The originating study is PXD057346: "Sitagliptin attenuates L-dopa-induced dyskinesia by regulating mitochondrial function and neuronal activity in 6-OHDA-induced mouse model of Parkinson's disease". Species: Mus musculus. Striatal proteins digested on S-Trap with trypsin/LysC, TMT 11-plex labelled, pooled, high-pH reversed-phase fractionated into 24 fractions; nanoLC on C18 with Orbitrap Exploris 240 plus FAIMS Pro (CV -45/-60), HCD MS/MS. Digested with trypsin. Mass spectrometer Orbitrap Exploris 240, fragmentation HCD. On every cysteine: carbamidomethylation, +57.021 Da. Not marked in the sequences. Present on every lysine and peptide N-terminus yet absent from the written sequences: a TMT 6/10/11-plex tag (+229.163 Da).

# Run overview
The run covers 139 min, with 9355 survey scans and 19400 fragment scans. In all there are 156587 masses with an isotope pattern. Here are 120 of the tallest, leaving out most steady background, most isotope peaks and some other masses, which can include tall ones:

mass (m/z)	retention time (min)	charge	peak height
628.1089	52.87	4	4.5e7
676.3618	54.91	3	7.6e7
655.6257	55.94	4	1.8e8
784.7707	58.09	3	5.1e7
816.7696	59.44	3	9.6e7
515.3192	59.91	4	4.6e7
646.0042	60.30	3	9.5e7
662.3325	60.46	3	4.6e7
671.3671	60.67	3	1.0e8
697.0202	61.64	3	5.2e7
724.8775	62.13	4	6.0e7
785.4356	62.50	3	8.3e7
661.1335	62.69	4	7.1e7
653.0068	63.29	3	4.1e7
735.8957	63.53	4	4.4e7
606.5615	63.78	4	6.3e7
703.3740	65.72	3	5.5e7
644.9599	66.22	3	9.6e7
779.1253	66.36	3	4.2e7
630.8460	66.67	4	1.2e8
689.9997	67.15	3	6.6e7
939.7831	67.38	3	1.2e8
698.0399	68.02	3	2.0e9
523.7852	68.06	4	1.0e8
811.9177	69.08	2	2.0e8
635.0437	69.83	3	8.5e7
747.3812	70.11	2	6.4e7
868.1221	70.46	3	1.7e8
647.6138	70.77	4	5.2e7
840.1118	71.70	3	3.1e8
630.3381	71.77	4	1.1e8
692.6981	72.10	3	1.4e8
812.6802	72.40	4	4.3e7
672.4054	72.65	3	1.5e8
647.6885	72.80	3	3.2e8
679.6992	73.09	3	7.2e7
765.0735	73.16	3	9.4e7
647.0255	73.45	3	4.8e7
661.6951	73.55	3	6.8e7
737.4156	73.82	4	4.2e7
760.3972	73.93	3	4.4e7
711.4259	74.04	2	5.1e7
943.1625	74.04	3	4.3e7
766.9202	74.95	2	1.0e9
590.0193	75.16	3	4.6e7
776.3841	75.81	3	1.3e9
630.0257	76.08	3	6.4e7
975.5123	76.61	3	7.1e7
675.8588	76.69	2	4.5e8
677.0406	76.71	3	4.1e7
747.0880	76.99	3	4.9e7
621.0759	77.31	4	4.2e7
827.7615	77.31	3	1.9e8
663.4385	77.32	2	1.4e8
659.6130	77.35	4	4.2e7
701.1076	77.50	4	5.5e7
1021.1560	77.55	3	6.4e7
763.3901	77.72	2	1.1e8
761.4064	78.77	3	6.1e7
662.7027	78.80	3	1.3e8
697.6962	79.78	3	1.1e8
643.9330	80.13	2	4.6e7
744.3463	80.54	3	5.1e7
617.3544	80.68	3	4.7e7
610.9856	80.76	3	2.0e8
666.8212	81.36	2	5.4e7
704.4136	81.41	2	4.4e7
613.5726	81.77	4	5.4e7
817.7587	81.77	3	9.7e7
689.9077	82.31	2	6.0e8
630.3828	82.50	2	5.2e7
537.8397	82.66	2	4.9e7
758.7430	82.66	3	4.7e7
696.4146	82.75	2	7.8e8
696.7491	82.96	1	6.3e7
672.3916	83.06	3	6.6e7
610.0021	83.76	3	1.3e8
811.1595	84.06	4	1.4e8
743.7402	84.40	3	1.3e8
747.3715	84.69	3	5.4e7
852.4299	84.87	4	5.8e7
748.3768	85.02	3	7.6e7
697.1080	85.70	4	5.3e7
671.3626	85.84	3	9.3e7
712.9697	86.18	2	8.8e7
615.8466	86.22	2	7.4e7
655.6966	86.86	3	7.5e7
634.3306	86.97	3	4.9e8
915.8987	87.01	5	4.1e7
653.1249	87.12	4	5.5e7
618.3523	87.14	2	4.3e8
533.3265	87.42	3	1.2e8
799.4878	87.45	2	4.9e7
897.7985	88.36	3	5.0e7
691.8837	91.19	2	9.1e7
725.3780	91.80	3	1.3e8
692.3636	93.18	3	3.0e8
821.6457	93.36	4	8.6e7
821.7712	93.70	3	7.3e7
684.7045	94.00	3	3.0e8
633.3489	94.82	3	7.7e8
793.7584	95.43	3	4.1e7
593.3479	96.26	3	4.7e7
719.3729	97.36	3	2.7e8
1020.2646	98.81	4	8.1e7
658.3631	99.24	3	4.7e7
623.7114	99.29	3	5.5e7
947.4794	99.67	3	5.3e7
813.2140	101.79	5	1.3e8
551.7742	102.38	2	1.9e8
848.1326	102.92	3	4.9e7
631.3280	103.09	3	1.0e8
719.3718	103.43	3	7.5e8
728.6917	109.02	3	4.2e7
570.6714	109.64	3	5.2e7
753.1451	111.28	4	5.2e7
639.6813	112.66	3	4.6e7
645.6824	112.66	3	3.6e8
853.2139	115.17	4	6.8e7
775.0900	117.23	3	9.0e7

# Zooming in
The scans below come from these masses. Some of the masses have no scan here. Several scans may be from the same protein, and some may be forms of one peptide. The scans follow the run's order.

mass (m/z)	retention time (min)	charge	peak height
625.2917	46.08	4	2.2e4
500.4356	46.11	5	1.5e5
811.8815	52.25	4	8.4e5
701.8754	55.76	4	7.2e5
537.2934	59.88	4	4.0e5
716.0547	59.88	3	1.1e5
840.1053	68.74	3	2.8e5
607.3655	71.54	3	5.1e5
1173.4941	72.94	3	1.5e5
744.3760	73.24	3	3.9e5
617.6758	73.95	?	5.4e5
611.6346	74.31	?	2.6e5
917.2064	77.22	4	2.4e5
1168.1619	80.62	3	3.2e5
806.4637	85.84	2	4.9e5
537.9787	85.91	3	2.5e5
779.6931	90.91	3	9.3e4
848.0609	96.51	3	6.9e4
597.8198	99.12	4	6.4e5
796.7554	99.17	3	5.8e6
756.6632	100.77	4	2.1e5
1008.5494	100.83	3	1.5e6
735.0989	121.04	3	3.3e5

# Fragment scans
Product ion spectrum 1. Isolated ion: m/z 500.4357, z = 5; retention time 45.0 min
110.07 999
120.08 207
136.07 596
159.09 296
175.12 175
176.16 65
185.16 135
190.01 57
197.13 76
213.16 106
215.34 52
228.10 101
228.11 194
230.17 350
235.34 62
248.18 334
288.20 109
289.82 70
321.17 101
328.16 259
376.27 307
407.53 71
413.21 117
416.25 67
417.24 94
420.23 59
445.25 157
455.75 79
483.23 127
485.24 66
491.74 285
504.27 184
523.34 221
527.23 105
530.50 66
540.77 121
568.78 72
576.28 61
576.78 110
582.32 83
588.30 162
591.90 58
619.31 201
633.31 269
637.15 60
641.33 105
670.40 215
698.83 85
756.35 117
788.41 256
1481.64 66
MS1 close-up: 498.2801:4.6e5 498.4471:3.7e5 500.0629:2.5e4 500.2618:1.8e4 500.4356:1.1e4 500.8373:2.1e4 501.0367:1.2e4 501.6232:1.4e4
Best hit: SQHERDPWYQWDHSELR
Confidence: 99%
Close rivals: none
Source protein: NADH dehydrogenase [ubiquinone] 1 beta subcomplex subunit 8, mitochondrial (Ndufb8, Q9D6J5)
Annotation: 175.12 -> y1 +R | 288.20 -> y2 +L | 417.24 -> y3 +E | 504.27 -> y4 +S | 641.33 -> y5 +H | 321.17 -> y5²⁺ | 756.35 -> y6 +D | 445.25 -> b2 +SQ | 582.32 -> b3 +H | 289.82 -> b5³⁺ +ER | 491.74 -> b6²⁺ +D | 328.16 -> b6³⁺ | 633.31 -> b8²⁺ +PW | 527.23 -> y8-NH3²⁺ | 483.23 -> b6-NH3²⁺ | 110.07 -> immonium H | 136.07 -> immonium Y | 159.09 -> immonium W | 230.17 -> intact tag

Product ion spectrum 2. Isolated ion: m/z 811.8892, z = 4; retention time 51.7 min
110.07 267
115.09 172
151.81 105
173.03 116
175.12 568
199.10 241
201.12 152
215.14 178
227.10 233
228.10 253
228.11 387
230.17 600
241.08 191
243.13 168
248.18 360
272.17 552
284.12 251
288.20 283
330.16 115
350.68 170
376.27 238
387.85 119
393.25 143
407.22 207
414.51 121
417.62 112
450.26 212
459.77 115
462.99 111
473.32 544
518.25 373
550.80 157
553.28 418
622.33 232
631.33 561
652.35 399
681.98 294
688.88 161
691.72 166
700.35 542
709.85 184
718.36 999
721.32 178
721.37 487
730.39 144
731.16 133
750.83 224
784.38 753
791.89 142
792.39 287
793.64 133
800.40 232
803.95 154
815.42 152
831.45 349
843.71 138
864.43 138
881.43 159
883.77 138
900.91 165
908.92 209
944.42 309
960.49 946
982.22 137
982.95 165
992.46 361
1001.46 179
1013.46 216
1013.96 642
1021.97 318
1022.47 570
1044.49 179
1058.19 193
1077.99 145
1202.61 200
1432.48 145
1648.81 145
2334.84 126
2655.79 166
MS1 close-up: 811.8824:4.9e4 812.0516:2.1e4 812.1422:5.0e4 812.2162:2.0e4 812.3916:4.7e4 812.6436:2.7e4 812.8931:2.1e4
Best hit: CGALSLELEPEGCPENTGTSPSRREIR
Confidence: 90%
Close rivals: none
Source protein: Heat shock 70 kDa protein 12B (Hspa12b, Q9CZJ2)
Annotation: 175.12 -> y1 +R | 288.20 -> y2 +I | 800.40 -> y14²⁺ | 908.92 -> y16²⁺ +GC | 1021.97 -> y18²⁺ +PE | 518.25 -> b3 +CGA | 631.33 -> b4 +L | 718.36 -> b5 +S | 831.45 -> b6 +L | 960.49 -> b7 +E | 1202.61 -> b9 +LE | 791.89 -> y14-NH3²⁺ | 1013.46 -> y18-NH3²⁺ | 700.35 -> b5-H2O | 284.12 -> int. PEG | 330.16 -> int. SLE | 230.17 -> intact tag | 1022.47 -> y18²⁺ M+1

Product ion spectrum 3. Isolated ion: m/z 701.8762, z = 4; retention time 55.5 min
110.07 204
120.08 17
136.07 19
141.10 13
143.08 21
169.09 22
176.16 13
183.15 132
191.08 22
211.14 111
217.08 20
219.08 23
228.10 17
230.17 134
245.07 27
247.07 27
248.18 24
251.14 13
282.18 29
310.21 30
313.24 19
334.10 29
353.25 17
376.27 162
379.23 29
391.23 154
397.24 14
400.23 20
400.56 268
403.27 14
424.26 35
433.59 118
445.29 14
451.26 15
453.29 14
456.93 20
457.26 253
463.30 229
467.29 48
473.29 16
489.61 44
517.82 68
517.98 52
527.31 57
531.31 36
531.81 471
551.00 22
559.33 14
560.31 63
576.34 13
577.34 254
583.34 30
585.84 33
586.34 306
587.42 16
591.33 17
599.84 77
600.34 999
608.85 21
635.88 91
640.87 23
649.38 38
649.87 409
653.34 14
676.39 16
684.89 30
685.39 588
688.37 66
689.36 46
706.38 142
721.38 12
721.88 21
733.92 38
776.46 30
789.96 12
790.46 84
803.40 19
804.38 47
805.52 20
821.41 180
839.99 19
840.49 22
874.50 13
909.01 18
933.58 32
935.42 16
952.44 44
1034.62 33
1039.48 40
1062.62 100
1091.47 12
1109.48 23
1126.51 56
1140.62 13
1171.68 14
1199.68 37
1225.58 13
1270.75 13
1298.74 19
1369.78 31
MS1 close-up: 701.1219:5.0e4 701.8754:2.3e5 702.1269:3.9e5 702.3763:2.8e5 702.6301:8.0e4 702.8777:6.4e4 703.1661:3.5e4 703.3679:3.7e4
Best hit: KFAQEHVAPLVSSMDENSK
Confidence: 99%
Close rivals: none
Source protein: Short/branched chain specific acyl-CoA dehydrogenase, mitochondrial (Acadsb, Q9DBL1)
Annotation: 376.27 -> y1 +K | 463.30 -> y2 +S | 577.34 -> y3 +N | 706.38 -> y4 +E | 821.41 -> y5 +D | 952.44 -> y6 +M | 1039.48 -> y7 +S | 1126.51 -> y8 +S | 1225.58 -> y9 +V | 587.42 -> b1 +K | 805.52 -> b3 +FA | 403.27 -> b3²⁺ | 933.58 -> b4 +Q | 467.29 -> b4²⁺ | 1062.62 -> b5 +E | 531.81 -> b5²⁺ | 1199.68 -> b6 +H | 600.34 -> b6²⁺ | 400.56 -> b6³⁺ | 1298.74 -> b7 +V | 649.87 -> b7²⁺ | 433.59 -> b7³⁺ | 1369.78 -> b8 +A | 685.39 -> b8²⁺ | 457.26 -> b8³⁺ | 733.92 -> b9²⁺ +P | 489.61 -> b9³⁺ | 790.46 -> b10²⁺ +L | 527.31 -> b10³⁺ | 839.99 -> b11²⁺ +V | 445.29 -> y2-H2O | 559.33 -> y3-H2O | 560.31 -> y3-NH3 | 688.37 -> y4-H2O | 689.36 -> y4-NH3 | 803.40 -> y5-H2O | 804.38 -> y5-NH3 | 935.42 -> y6-NH3 | 1109.48 -> y8-NH3 | 591.33 -> b6-H2O²⁺ | 640.87 -> b7-H2O²⁺ | 676.39 -> b8-H2O²⁺ | 874.50 -> b12-H2O²⁺ | 1034.62 -> a5 | 1171.68 -> a6 | 1270.75 -> a7 | 141.10 -> int. AP-CO | 169.09 -> int. AP | 183.15 -> int. PL-CO | 191.08 -> int. SM-CO | 211.14 -> int. PL | 217.08 -> int. DE-CO | 219.08 -> int. SM | 245.07 -> int. DE | 247.07 -> int. MD | 282.18 -> int. APL | 310.21 -> int. PLV | 334.10 -> int. SMD | 397.24 -> int. PLVS | 110.07 -> immonium H | 120.08 -> immonium F | 230.17 -> intact tag | 840.49 -> b11²⁺ M+1

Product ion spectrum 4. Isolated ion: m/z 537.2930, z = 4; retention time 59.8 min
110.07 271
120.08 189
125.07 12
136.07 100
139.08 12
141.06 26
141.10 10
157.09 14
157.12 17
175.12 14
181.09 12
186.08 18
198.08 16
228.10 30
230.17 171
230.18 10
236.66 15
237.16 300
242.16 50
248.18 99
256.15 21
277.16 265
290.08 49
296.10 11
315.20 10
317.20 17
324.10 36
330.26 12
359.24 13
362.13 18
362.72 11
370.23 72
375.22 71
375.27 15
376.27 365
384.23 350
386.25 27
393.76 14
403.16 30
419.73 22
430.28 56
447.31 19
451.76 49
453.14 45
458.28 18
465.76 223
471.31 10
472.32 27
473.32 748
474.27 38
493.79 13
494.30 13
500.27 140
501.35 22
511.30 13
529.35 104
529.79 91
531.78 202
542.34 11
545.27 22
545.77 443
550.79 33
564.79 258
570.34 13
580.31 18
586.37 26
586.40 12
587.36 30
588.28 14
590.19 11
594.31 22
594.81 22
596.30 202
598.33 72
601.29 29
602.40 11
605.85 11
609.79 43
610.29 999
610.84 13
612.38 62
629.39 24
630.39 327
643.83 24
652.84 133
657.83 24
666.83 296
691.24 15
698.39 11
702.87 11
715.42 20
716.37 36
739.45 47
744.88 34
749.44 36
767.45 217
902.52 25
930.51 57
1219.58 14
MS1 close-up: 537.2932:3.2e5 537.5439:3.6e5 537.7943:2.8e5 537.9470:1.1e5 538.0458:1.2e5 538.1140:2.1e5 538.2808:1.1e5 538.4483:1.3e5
Best hit: SLVTHYCELVGANPK
Confidence: 99%
Close rivals: none
Source protein: N-terminal kinase-like protein (Scyl1, Q9EQC5)
Annotation: 376.27 -> y1 +K | 473.32 -> y2 +P | 237.16 -> y2²⁺ | 587.36 -> y3 +N | 715.42 -> y5 +GA | 317.20 -> b1 +S | 430.28 -> b2 +L | 529.35 -> b3 +V | 630.39 -> b4 +T | 767.45 -> b5 +H | 384.23 -> b5²⁺ | 930.51 -> b6 +Y | 465.76 -> b6²⁺ | 545.77 -> b7²⁺ +C | 1219.58 -> b8 +E | 610.29 -> b8²⁺ | 666.83 -> b9²⁺ +L | 716.37 -> b10²⁺ +V | 744.88 -> b11²⁺ +G | 359.24 -> y1-NH3 | 570.34 -> y3-NH3 | 698.39 -> y5-NH3 | 612.38 -> b4-H2O | 749.44 -> b5-H2O | 375.22 -> b5-H2O²⁺ | 601.29 -> b8-H2O²⁺ | 657.83 -> b9-H2O²⁺ | 501.35 -> a3 | 602.40 -> a4 | 739.45 -> a5 | 902.52 -> a6 | 157.09 -> int. VG | 186.08 -> int. AN | 290.08 -> int. CE | 296.10 -> int. YC-CO | 324.10 -> int. YC | 403.16 -> int. CEL | 453.14 -> int. YCE | 590.19 -> int. HYCE | 110.07 -> immonium H | 136.07 -> immonium Y | 230.17 -> intact tag

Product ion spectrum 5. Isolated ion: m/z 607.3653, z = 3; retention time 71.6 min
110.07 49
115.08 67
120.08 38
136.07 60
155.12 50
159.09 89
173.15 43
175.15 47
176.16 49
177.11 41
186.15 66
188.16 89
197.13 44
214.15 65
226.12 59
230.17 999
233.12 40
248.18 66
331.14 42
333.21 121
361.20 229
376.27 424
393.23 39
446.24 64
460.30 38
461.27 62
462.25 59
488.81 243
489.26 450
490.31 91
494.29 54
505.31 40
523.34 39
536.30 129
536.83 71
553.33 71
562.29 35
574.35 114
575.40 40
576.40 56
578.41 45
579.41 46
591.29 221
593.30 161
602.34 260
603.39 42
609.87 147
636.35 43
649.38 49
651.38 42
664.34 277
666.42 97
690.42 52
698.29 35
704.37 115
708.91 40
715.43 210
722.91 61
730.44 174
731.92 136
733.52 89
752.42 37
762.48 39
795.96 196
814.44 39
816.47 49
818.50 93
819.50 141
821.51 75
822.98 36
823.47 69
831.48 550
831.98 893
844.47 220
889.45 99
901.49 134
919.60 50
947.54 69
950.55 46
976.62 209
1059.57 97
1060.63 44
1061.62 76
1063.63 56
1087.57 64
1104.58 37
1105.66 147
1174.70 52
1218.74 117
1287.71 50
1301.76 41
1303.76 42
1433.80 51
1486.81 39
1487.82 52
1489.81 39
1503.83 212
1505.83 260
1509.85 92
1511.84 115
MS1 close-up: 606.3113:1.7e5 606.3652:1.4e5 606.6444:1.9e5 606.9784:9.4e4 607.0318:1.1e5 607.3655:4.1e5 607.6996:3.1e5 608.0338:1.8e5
Best hit: MQILEGWKK
Confidence: 99%
Close rivals: none
Source protein: NAD(P)H dehydrogenase [quinone] 1 (Nqo1, Q64669)
Annotation: 376.27 -> y1 +K | 733.52 -> y2 +K | 919.60 -> y3 +W | 460.30 -> y3²⁺ | 976.62 -> y4 +G | 488.81 -> y4²⁺ | 1105.66 -> y5 +E | 553.33 -> y5²⁺ | 1218.74 -> y6 +L | 609.87 -> y6²⁺ | 666.42 -> y7²⁺ +I | 730.44 -> y8²⁺ +Q | 361.20 -> b1 +M | 489.26 -> b2 +Q | 602.34 -> b3 +I | 715.43 -> b4 +L | 844.47 -> b5 +E | 901.49 -> b6 +G | 1087.57 -> b7 +W | 722.91 -> b8²⁺ +K | 333.21 -> a1 | 461.27 -> a2 | 574.35 -> a3 | 816.47 -> a5 | 1059.57 -> a7 | 159.09 -> immonium W | 230.17 -> intact tag

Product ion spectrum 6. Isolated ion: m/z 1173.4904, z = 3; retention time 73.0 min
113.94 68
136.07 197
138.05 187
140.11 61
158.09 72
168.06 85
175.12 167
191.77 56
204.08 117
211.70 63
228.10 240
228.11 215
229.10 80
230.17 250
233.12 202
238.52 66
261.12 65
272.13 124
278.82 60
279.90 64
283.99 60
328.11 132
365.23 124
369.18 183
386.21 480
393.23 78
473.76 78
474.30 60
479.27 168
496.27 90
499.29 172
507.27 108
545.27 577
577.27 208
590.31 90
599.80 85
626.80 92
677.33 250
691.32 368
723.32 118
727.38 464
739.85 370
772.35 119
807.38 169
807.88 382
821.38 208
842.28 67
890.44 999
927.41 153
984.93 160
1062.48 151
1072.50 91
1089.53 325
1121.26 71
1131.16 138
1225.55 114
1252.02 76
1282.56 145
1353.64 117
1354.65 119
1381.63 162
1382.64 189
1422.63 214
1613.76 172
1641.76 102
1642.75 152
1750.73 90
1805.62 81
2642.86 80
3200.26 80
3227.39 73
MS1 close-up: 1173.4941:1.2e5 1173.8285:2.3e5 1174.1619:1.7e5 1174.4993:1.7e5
Best hit: YNM(+15.99)RVEDYEPYPDDGM(+15.99)GYGDYPMLPNR
Confidence: 90%
Close rivals: none
Source protein: NADH dehydrogenase [ubiquinone] 1 beta subcomplex subunit 8, mitochondrial (Ndufb8, Q9D6J5)
Annotation: 175.12 -> y1 +R | 386.21 -> y3 +PN | 499.29 -> y4 +L | 727.38 -> y6 +PM | 890.44 -> y7 +Y | 1062.48 -> y9 +GD | 1225.55 -> y10 +Y | 1282.56 -> y11 +G | 393.23 -> b1 +Y | 507.27 -> b2 +N | 577.27 -> b7²⁺ | 723.32 -> b9²⁺ +YE | 158.09 -> y1-NH3 | 272.13 -> y2-NH3 | 369.18 -> y3-NH3 | 1422.63 -> y13-CH4SO | 590.31 -> b3-CH4SO | 1089.53 -> b7-CH4SO | 1381.63 -> b9-CH4SO | 365.23 -> a1 | 479.27 -> a2 | 328.11 -> int. PDD | 136.07 -> immonium Y | 230.17 -> intact tag | 1382.64 -> b9-CH4SO M+1

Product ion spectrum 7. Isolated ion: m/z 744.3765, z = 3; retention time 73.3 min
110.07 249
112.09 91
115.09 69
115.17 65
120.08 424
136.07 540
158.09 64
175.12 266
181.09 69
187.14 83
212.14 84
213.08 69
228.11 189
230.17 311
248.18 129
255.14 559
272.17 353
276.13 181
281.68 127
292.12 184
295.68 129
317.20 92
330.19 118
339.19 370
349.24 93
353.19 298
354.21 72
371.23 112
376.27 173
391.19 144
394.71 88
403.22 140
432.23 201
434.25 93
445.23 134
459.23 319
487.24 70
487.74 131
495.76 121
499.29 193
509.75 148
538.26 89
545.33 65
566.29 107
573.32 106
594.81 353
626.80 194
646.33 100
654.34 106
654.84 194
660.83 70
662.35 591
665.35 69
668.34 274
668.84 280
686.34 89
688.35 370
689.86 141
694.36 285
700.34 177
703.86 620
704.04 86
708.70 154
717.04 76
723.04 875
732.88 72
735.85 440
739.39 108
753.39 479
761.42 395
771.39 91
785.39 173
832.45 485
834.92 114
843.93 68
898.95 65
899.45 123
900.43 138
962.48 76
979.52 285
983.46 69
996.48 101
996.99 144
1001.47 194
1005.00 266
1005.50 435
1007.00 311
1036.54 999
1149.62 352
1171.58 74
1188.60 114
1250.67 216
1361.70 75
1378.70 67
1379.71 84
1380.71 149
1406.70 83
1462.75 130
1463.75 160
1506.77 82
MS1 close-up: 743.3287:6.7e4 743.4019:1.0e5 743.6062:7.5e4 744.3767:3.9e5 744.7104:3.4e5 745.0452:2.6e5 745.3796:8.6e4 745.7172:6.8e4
Best hit: FGRDM(+15.99)ETIGFAVYQVPR
Confidence: 99%
Close rivals: none
Source protein: Calpain-1 catalytic subunit (Capn1, O35350)
Annotation: 175.12 -> y1 +R | 272.17 -> y2 +P | 371.23 -> y3 +V | 499.29 -> y4 +Q | 662.35 -> y5 +Y | 761.42 -> y6 +V | 832.45 -> y7 +A | 979.52 -> y8 +F | 1036.54 -> y9 +G | 1149.62 -> y10 +I | 1250.67 -> y11 +T | 1379.71 -> y12 +E | 434.25 -> b2 +FG | 295.68 -> b3²⁺ +R | 353.19 -> b4²⁺ +D | 626.80 -> b9²⁺ | 700.34 -> b10²⁺ +F | 735.85 -> b11²⁺ +A | 785.39 -> b12²⁺ +V | 158.09 -> y1-NH3 | 255.14 -> y2-NH3 | 354.21 -> y3-NH3 | 1361.70 -> y12-H2O | 1462.75 -> y13-CH4SO | 573.32 -> b3-NH3 | 688.35 -> b4-NH3 | 1188.60 -> b9-CH4SO | 1406.70 -> b11-CH4SO | 349.24 -> a1 | 723.04 -> p-CH4SO³⁺ | 276.13 -> int. GFA | 292.12 -> int. YQ | 391.19 -> int. VYQ | 112.09 -> immonium R-NH3 | 120.08 -> immonium F | 136.07 -> immonium Y | 230.17 -> intact tag | 1463.75 -> y13-CH4SO M+1

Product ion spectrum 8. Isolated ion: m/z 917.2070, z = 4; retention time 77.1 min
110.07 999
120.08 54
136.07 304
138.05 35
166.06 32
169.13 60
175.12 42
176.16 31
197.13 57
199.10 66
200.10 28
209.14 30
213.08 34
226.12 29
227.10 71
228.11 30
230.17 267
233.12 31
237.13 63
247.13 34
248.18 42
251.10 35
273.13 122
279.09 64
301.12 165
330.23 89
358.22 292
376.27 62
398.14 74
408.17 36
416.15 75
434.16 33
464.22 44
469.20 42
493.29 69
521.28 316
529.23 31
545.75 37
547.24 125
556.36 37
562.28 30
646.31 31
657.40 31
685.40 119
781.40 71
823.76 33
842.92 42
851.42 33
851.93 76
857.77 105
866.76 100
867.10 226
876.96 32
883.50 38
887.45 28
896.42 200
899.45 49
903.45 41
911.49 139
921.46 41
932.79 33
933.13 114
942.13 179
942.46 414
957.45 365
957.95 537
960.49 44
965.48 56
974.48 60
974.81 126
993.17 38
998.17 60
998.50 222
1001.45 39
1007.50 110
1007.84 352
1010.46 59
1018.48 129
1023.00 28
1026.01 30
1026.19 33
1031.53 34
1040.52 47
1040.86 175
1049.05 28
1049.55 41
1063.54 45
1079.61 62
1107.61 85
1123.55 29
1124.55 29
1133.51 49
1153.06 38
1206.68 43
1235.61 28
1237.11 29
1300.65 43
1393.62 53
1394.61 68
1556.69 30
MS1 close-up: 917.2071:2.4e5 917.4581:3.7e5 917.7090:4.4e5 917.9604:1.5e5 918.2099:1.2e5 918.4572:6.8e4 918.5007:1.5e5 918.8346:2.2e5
Best hit: QYPYN(+0.98)NLYLERGGDPTKEPEPVVHYDI
Confidence: 98%
Close rivals: none
Source protein: NADH dehydrogenase [ubiquinone] 1 beta subcomplex subunit 8, mitochondrial (Ndufb8, Q9D6J5)
Annotation: 247.13 -> y2 +DI | 547.24 -> y4 +HY | 646.31 -> y5 +V | 876.96 -> y13²⁺ | 358.22 -> b1 +Q | 521.28 -> b2 +Y | 781.40 -> b4 +PY | 896.42 -> b5 +N(+0.98) | 1010.46 -> b6 +N | 1123.55 -> b7 +L | 842.92 -> b11²⁺ | 957.45 -> b14²⁺ +GGD | 823.76 -> b17³⁺ +PTK | 866.76 -> b18³⁺ +E | 942.13 -> b20³⁺ +PE | 974.48 -> b21³⁺ +P | 1007.50 -> b22³⁺ +V | 1040.52 -> b23³⁺ +V | 529.23 -> y4-H2O | 330.23 -> a1 | 493.29 -> a2 | 416.15 -> int. HYD | 556.36 -> int. PTK | 685.40 -> int. PTKE | 911.49 -> int. PTKEPE | 110.07 -> immonium H | 136.07 -> immonium Y | 230.17 -> intact tag | 867.10 -> b18³⁺ M+1 | 942.46 -> b20³⁺ M+1 | 957.95 -> b14²⁺ M+1 | 974.81 -> b21³⁺ M+1 | 1007.84 -> b22³⁺ M+1 | 1124.55 -> b7 M+1

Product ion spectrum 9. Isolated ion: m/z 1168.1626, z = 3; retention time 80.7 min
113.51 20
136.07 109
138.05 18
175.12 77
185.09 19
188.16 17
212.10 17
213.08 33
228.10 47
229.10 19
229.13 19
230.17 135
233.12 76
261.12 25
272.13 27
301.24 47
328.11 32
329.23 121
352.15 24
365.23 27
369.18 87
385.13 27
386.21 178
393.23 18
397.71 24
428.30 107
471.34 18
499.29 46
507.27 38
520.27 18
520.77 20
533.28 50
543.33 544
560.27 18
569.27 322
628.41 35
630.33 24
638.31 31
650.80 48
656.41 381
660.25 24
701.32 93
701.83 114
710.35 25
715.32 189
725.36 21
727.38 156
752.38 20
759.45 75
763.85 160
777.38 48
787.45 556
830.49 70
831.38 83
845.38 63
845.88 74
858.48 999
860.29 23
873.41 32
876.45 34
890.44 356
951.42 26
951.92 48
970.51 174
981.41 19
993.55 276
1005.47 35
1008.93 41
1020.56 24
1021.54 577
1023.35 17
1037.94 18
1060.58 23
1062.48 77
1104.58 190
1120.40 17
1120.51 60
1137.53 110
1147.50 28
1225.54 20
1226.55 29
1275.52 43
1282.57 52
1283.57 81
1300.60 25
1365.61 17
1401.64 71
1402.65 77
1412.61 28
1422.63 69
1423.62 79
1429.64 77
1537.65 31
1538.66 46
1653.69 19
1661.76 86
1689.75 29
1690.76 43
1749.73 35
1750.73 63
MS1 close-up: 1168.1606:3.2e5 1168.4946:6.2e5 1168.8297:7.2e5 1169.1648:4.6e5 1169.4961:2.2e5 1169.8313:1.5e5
Relative to scan 6, this peptide measures about 15.98 Da lighter. The peaks in common include scan 6's y1, y3, y4, y6, y7, y9, y10 and y11. Moved by the same mass, divided by the ion's charge: that scan's b7²⁺ to 569.27, b9²⁺ to 715.32.
Best hit: YNMRVEDYEPYPDDGM(+15.99)GYGDYPMLPNR
Confidence: 99%
Close rivals: none
Source protein: NADH dehydrogenase [ubiquinone] 1 beta subcomplex subunit 8, mitochondrial (Ndufb8, Q9D6J5)
Annotation: 175.12 -> y1 +R | 386.21 -> y3 +PN | 499.29 -> y4 +L | 630.33 -> y5 +M | 727.38 -> y6 +P | 890.44 -> y7 +Y | 1005.47 -> y8 +D | 1062.48 -> y9 +G | 1225.54 -> y10 +Y | 1282.57 -> y11 +G | 393.23 -> b1 +Y | 507.27 -> b2 +N | 638.31 -> b3 +M | 397.71 -> b4²⁺ +R | 1137.53 -> b7 +VED | 569.27 -> b7²⁺ | 1300.60 -> b8 +Y | 650.80 -> b8²⁺ | 1429.64 -> b9 +E | 715.32 -> b9²⁺ | 763.85 -> b10²⁺ +P | 1689.75 -> b11 +Y | 845.38 -> b11²⁺ | 951.42 -> b13²⁺ +PD | 1008.93 -> b14²⁺ +D | 272.13 -> y2-NH3 | 369.18 -> y3-NH3 | 710.35 -> y6-NH3 | 873.41 -> y7-NH3 | 1365.61 -> y12-CH4SO | 1422.63 -> y13-CH4SO | 1537.65 -> y14-CH4SO | 1749.73 -> y16-CH4SO | 777.38 -> b4-NH3 | 876.45 -> b5-NH3 | 1120.51 -> b7-NH3 | 560.27 -> b7-H2O²⁺ | 1283.57 -> b8-NH3 | 1412.61 -> b9-NH3 | 365.23 -> a1 | 1401.64 -> a9 | 1661.76 -> a11 | 328.11 -> int. PDD | 385.13 -> int. PDDG | 136.07 -> immonium Y | 230.17 -> intact tag | 845.88 -> b11²⁺ M+1 | 951.92 -> b13²⁺ M+1 | 1226.55 -> y10 M+1 | 1402.65 -> a9 M+1 | 1423.62 -> y13-CH4SO M+1 | 1538.66 -> y14-CH4SO M+1 | 1690.76 -> b11 M+1 | 1750.73 -> y16-CH4SO M+1

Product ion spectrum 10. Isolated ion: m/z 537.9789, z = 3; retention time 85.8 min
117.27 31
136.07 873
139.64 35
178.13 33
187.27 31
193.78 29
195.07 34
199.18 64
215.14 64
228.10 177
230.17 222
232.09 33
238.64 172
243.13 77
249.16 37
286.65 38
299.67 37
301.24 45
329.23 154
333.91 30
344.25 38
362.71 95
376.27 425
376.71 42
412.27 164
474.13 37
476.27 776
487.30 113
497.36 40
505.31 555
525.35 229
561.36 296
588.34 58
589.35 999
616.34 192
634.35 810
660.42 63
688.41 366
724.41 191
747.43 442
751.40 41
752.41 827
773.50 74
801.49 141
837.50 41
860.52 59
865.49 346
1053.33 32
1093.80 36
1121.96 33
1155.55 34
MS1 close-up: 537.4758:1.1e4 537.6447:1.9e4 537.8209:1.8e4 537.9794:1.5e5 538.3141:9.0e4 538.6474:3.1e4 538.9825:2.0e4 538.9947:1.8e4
Best hit: VM(+15.99)LYLLEEK
Confidence: 99%
Close rivals: none
Source protein: Huntingtin-associated protein 1 (Hap1, O35668)
Annotation: 376.27 -> y1 +K | 505.31 -> y2 +E | 634.35 -> y3 +E | 747.43 -> y4 +L | 860.52 -> y5 +L | 329.23 -> b1 +V | 476.27 -> b2 +M(+15.99) | 589.35 -> b3 +L | 752.41 -> b4 +Y | 865.49 -> b5 +L | 487.30 -> y2-H2O | 616.34 -> y3-H2O | 412.27 -> b2-CH4SO | 525.35 -> b3-CH4SO | 688.41 -> b4-CH4SO | 801.49 -> b5-CH4SO | 301.24 -> a1 | 561.36 -> a3 | 724.41 -> a4 | 837.50 -> a5 | 215.14 -> int. LE-CO | 243.13 -> int. LE | 136.07 -> immonium Y | 230.17 -> intact tag

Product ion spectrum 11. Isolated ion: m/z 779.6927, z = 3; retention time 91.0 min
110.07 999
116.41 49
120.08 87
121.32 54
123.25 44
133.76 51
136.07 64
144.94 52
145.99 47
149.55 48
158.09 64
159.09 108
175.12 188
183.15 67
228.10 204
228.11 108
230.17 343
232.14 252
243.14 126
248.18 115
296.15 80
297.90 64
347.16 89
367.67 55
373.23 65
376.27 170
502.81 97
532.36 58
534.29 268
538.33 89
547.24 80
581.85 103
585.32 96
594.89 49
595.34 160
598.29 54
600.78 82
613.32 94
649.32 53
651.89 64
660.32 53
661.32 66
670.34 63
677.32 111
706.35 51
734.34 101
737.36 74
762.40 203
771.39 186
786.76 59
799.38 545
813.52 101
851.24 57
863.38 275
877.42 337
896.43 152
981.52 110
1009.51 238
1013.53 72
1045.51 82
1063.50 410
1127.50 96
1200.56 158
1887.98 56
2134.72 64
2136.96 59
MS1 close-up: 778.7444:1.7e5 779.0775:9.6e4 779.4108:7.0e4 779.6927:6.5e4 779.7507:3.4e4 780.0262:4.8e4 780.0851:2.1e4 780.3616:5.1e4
Best hit: M(+15.99)NWGEPIHWDLDM(+15.99)YIR
Confidence: 90%
Close rivals: none
Source protein: NADH dehydrogenase [ubiquinone] 1 beta subcomplex subunit 8, mitochondrial (Ndufb8, Q9D6J5)
Annotation: 175.12 -> y1 +R | 598.29 -> y4 +M(+15.99)YI | 1127.50 -> y8 | 677.32 -> b3 +M(+15.99)NW | 734.34 -> b4 +G | 863.38 -> b5 +E | 158.09 -> y1-NH3 | 534.29 -> y4-CH4SO | 762.40 -> y6-CH4SO | 877.42 -> y7-CH4SO | 1063.50 -> y8-CH4SO | 1200.56 -> y9-CH4SO | 613.32 -> b3-CH4SO | 670.34 -> b4-CH4SO | 799.38 -> b5-CH4SO | 896.43 -> b6-CH4SO | 1009.51 -> b7-CH4SO | 649.32 -> a3 | 706.35 -> a4 | 110.07 -> immonium H | 136.07 -> immonium Y | 159.09 -> immonium W | 230.17 -> intact tag

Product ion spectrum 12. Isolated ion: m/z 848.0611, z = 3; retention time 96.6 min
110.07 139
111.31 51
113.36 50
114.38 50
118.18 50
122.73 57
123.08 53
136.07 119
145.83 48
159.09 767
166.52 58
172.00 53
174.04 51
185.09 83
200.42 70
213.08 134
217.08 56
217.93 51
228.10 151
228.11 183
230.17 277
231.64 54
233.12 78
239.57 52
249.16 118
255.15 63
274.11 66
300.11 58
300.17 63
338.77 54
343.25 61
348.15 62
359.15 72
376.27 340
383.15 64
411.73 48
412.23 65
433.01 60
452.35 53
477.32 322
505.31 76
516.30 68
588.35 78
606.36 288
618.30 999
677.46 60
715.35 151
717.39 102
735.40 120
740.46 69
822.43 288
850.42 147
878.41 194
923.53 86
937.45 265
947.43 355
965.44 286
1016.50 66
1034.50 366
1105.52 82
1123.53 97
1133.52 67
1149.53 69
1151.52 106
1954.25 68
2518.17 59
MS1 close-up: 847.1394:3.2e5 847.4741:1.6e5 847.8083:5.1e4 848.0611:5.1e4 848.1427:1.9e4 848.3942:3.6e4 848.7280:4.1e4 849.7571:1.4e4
Best hit: ICDPYSWLEDPDSEQ(+0.98)TK
Confidence: 99%
Close rivals: none
Source protein: Prolyl endopeptidase (Prep, Q9QUR6)
Annotation: 376.27 -> y1 +K | 477.32 -> y2 +T | 606.36 -> y3 +Q(+0.98) | 735.40 -> y4 +E | 822.43 -> y5 +S | 937.45 -> y6 +D | 1034.50 -> y7 +P | 1149.53 -> y8 +D | 343.25 -> b1 +I | 618.30 -> b3 +CD | 715.35 -> b4 +P | 878.41 -> b5 +Y | 965.44 -> b6 +S | 1151.52 -> b7 +W | 588.35 -> y3-H2O | 717.39 -> y4-H2O | 1016.50 -> y7-H2O | 947.43 -> b6-H2O | 1133.52 -> b7-H2O | 850.42 -> a5 | 1123.53 -> a7 | 185.09 -> int. DP-CO | 213.08 -> int. DP | 217.08 -> int. SE | 274.11 -> int. SW | 300.11 -> int. PDS | 300.17 -> int. WL | 348.15 -> int. PYS | 136.07 -> immonium Y | 159.09 -> immonium W | 230.17 -> intact tag

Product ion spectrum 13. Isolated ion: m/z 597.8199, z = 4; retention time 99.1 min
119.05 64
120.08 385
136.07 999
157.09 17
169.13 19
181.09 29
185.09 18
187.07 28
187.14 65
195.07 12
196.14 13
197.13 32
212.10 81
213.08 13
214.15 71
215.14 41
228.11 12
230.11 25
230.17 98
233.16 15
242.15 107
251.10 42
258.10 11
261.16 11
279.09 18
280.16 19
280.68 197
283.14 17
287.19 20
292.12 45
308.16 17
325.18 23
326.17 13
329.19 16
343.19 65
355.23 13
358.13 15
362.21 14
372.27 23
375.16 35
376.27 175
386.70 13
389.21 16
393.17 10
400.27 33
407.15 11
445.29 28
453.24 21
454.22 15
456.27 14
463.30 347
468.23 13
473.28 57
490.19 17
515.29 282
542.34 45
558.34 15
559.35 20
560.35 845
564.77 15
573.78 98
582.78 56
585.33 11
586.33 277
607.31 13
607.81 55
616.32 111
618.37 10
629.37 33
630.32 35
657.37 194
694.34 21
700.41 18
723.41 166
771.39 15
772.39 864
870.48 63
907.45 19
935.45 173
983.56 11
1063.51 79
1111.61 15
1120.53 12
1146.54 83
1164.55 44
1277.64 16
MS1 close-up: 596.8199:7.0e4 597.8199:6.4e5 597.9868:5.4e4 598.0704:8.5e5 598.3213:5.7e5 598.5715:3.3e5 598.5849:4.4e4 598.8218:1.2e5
Best hit: GIDAADYQTIQIFYPSK
Confidence: 99%
Close rivals: none
Source protein: Prolyl endopeptidase (Prep, Q9QUR6)
Annotation: 376.27 -> y1 +K | 463.30 -> y2 +S | 560.35 -> y3 +P | 280.68 -> y3²⁺ | 723.41 -> y4 +Y | 362.21 -> y4²⁺ | 870.48 -> y5 +F | 983.56 -> y6 +I | 1111.61 -> y7 +Q | 287.19 -> b1 +G | 400.27 -> b2 +I | 515.29 -> b3 +D | 586.33 -> b4 +A | 657.37 -> b5 +A | 772.39 -> b6 +D | 935.45 -> b7 +Y | 1063.51 -> b8 +Q | 1164.55 -> b9 +T | 1277.64 -> b10 +I | 445.29 -> y2-H2O | 542.34 -> y3-H2O | 1146.54 -> b9-H2O | 372.27 -> a2 | 558.34 -> a4 | 629.37 -> a5 | 907.45 -> a7 | 157.09 -> int. PS-CO | 185.09 -> int. PS | 187.07 -> int. DA | 187.14 -> int. TI-CO | 197.13 -> int. TI-H2O | 212.10 -> int. QT-H2O | 214.15 -> int. IQ-CO | 215.14 -> int. TI | 230.11 -> int. QT | 233.16 -> int. IF-CO | 242.15 -> int. IQ | 251.10 -> int. DY-CO | 258.10 -> int. DAA | 261.16 -> int. IF | 279.09 -> int. DY | 292.12 -> int. YQ | 325.18 -> int. QTI-H2O | 343.19 -> int. QTI | 355.23 -> int. IQI | 375.16 -> int. YQT-H2O | 389.21 -> int. QIF | 393.17 -> int. YQT | 407.15 -> int. DYQ | 456.27 -> int. TIQI | 120.08 -> immonium F | 136.07 -> immonium Y | 230.17 -> intact tag

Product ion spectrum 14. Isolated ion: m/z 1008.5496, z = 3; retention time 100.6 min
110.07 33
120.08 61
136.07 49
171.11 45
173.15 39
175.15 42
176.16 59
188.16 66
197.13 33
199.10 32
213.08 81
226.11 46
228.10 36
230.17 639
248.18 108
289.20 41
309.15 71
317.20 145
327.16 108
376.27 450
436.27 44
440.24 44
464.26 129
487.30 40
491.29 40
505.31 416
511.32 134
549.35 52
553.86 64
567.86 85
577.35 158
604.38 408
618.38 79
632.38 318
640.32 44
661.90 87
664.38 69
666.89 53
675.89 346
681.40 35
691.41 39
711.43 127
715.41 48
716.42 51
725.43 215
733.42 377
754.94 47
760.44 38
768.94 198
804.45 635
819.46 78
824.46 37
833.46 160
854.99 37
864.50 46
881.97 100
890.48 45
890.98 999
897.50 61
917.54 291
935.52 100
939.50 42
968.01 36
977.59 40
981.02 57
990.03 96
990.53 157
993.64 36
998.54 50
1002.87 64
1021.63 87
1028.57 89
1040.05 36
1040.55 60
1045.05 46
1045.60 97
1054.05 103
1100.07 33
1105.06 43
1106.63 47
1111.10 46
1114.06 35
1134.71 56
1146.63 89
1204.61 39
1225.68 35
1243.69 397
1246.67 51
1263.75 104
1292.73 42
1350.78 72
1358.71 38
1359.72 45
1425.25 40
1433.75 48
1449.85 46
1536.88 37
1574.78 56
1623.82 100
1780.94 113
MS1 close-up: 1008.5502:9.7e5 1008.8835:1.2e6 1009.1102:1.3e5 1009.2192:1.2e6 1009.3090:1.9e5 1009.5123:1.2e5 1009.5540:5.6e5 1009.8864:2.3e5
Best hit: SFLSKLESVSEDPTQLAEVEK
Confidence: 99%
Close rivals: none
Source protein: N-terminal kinase-like protein (Scyl1, Q9EQC5)
Annotation: 376.27 -> y1 +K | 505.31 -> y2 +E | 604.38 -> y3 +V | 733.42 -> y4 +E | 804.45 -> y5 +A | 917.54 -> y6 +L | 1045.60 -> y7 +Q | 1146.63 -> y8 +T | 1243.69 -> y9 +P | 1358.71 -> y10 +D | 1574.78 -> y12 +SE | 317.20 -> b1 +S | 464.26 -> b2 +F | 577.35 -> b3 +L | 664.38 -> b4 +S | 1021.63 -> b5 +K | 511.32 -> b5²⁺ | 1134.71 -> b6 +L | 567.86 -> b6²⁺ | 1263.75 -> b7 +E | 632.38 -> b7²⁺ | 1350.78 -> b8 +S | 675.89 -> b8²⁺ | 1449.85 -> b9 +V | 725.43 -> b9²⁺ | 1536.88 -> b10 +S | 768.94 -> b10²⁺ | 833.46 -> b11²⁺ +E | 1780.94 -> b12 +D | 890.98 -> b12²⁺ | 939.50 -> b13²⁺ +P | 990.03 -> b14²⁺ +T | 1054.05 -> b15²⁺ +Q | 487.30 -> y2-H2O | 715.41 -> y4-H2O | 1028.57 -> y7-NH3 | 1225.68 -> y9-H2O | 666.89 -> b8-H2O²⁺ | 716.42 -> b9-H2O²⁺ | 824.46 -> b11-H2O²⁺ | 881.97 -> b12-H2O²⁺ | 981.02 -> b14-H2O²⁺ | 1045.05 -> b15-H2O²⁺ | 289.20 -> a1 | 436.27 -> a2 | 549.35 -> a3 | 993.64 -> a5 | 1002.87 -> p-NH3³⁺ | 171.11 -> int. PT-CO | 199.10 -> int. PT | 213.08 -> int. DP | 309.15 -> int. PTQ-H2O | 327.16 -> int. PTQ | 440.24 -> int. PTQL | 640.32 -> int. PTQLAE | 120.08 -> immonium F | 230.17 -> intact tag | 990.53 -> b14²⁺ M+1 | 1359.72 -> y10 M+1

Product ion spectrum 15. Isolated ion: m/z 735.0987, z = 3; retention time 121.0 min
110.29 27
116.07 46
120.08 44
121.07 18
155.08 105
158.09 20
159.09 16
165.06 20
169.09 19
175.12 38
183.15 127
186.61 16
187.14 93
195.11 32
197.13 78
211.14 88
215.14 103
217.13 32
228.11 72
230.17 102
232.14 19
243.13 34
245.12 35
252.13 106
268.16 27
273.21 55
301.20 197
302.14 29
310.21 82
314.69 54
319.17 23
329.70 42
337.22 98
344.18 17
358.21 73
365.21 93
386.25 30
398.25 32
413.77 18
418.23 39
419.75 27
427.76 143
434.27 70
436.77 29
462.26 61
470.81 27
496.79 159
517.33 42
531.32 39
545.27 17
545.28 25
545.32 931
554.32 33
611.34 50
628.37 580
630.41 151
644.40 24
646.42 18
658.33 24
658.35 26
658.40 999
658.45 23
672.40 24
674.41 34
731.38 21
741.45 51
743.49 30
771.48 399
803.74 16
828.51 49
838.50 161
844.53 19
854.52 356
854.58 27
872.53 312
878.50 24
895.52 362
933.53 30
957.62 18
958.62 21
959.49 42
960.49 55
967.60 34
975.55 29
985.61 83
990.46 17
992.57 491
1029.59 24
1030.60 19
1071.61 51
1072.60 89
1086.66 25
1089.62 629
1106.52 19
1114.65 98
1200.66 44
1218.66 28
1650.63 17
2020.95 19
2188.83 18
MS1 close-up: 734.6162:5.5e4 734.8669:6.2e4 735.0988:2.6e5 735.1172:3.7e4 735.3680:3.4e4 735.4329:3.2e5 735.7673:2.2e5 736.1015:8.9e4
Best hit: APFLLTLEPPGPLPLVSGR
Confidence: 99%
Close rivals: none
Source protein: KICSTOR complex protein SZT2 (Szt2, A2A9C3)
Annotation: 175.12 -> y1 +R | 232.14 -> y2 +G | 319.17 -> y3 +S | 418.23 -> y4 +V | 531.32 -> y5 +L | 628.37 -> y6 +P | 314.69 -> y6²⁺ | 741.45 -> y7 +L | 838.50 -> y8 +P | 419.75 -> y8²⁺ | 895.52 -> y9 +G | 992.57 -> y10 +P | 496.79 -> y10²⁺ | 1089.62 -> y11 +P | 1218.66 -> y12 +E | 301.20 -> b1 +A | 398.25 -> b2 +P | 545.32 -> b3 +F | 658.40 -> b4 +L | 771.48 -> b5 +L | 872.53 -> b6 +T | 985.61 -> b7 +L | 1114.65 -> b8 +E | 158.09 -> y1-NH3 | 302.14 -> y3-NH3 | 611.34 -> y6-NH3 | 878.50 -> y9-NH3 | 975.55 -> y10-NH3 | 1071.61 -> y11-H2O | 1072.60 -> y11-NH3 | 1200.66 -> y12-H2O | 854.52 -> b6-H2O | 967.60 -> b7-H2O | 273.21 -> a1 | 517.33 -> a3 | 630.41 -> a4 | 743.49 -> a5 | 844.53 -> a6 | 957.62 -> a7 | 1086.66 -> a8 | 155.08 -> int. PG | 183.15 -> int. PL-CO | 187.14 -> int. LT-CO | 195.11 -> int. PP | 197.13 -> int. LT-H2O | 211.14 -> int. PL | 215.14 -> int. LT | 217.13 -> int. PF-CO | 243.13 -> int. LE | 245.12 -> int. PF | 252.13 -> int. PPG | 268.16 -> int. GPL | 310.21 -> int. PLV | 344.18 -> int. TLE | 358.21 -> int. PFL | 365.21 -> int. PGPL | 462.26 -> int. PPGPL | 120.08 -> immonium F | 230.17 -> intact tag | 958.62 -> a7 M+1

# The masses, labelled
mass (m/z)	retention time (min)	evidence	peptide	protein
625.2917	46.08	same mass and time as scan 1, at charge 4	SQHERDPWYQWDHSELR	Ndufb8
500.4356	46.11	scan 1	SQHERDPWYQWDHSELR	Ndufb8
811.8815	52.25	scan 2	CGALSLELEPEGCPENTGTSPSRREIR	Hspa12b
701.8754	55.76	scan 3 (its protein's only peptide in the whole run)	KFAQEHVAPLVSSMDENSK	Acadsb (rests on one peptide)
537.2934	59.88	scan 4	SLVTHYCELVGANPK	Scyl1
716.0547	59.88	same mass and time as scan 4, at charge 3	SLVTHYCELVGANPK	Scyl1
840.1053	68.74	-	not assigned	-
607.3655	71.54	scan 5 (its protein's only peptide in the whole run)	MQILEGWKK	Nqo1 (rests on one peptide)
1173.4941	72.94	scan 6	YNM(+15.99)RVEDYEPYPDDGM(+15.99)GYGDYPMLPNR	Ndufb8
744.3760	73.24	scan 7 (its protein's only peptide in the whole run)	FGRDM(+15.99)ETIGFAVYQVPR	Capn1 (rests on one peptide)
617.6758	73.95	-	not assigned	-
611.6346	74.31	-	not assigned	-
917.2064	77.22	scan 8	QYPYN(+0.98)NLYLERGGDPTKEPEPVVHYDI	Ndufb8
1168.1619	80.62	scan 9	YNMRVEDYEPYPDDGM(+15.99)GYGDYPMLPNR	Ndufb8
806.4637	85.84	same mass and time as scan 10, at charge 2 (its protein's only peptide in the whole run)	VM(+15.99)LYLLEEK	Hap1 (rests on one peptide)
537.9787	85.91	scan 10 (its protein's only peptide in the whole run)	VM(+15.99)LYLLEEK	Hap1 (rests on one peptide)
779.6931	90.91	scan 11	M(+15.99)NWGEPIHWDLDM(+15.99)YIR	Ndufb8
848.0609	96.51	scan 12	ICDPYSWLEDPDSEQ(+0.98)TK	Prep
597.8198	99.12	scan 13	GIDAADYQTIQIFYPSK	Prep
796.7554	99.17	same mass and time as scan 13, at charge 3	GIDAADYQTIQIFYPSK	Prep
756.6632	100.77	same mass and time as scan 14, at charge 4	SFLSKLESVSEDPTQLAEVEK	Scyl1
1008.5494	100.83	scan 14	SFLSKLESVSEDPTQLAEVEK	Scyl1
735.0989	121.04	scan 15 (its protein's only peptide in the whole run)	APFLLTLEPPGPLPLVSGR	Szt2 (rests on one peptide)

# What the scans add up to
- Scans 1, 6, 8, 9 and 11: 4 peptides of NADH dehydrogenase [ubiquinone] 1 beta subcomplex subunit 8, mitochondrial (Ndufb8, Q9D6J5). These scans cover residues 55-114 and 160-186 of its 186 residues.
- Scans 4 and 14: 2 peptides of N-terminal kinase-like protein (Scyl1, Q9EQC5). These scans cover residues 235-249 and 532-552 of its 806 residues.
- Scans 12 and 13: 2 peptides of Prolyl endopeptidase (Prep, Q9QUR6). These scans cover residues 24-40 and 429-445 of its 710 residues.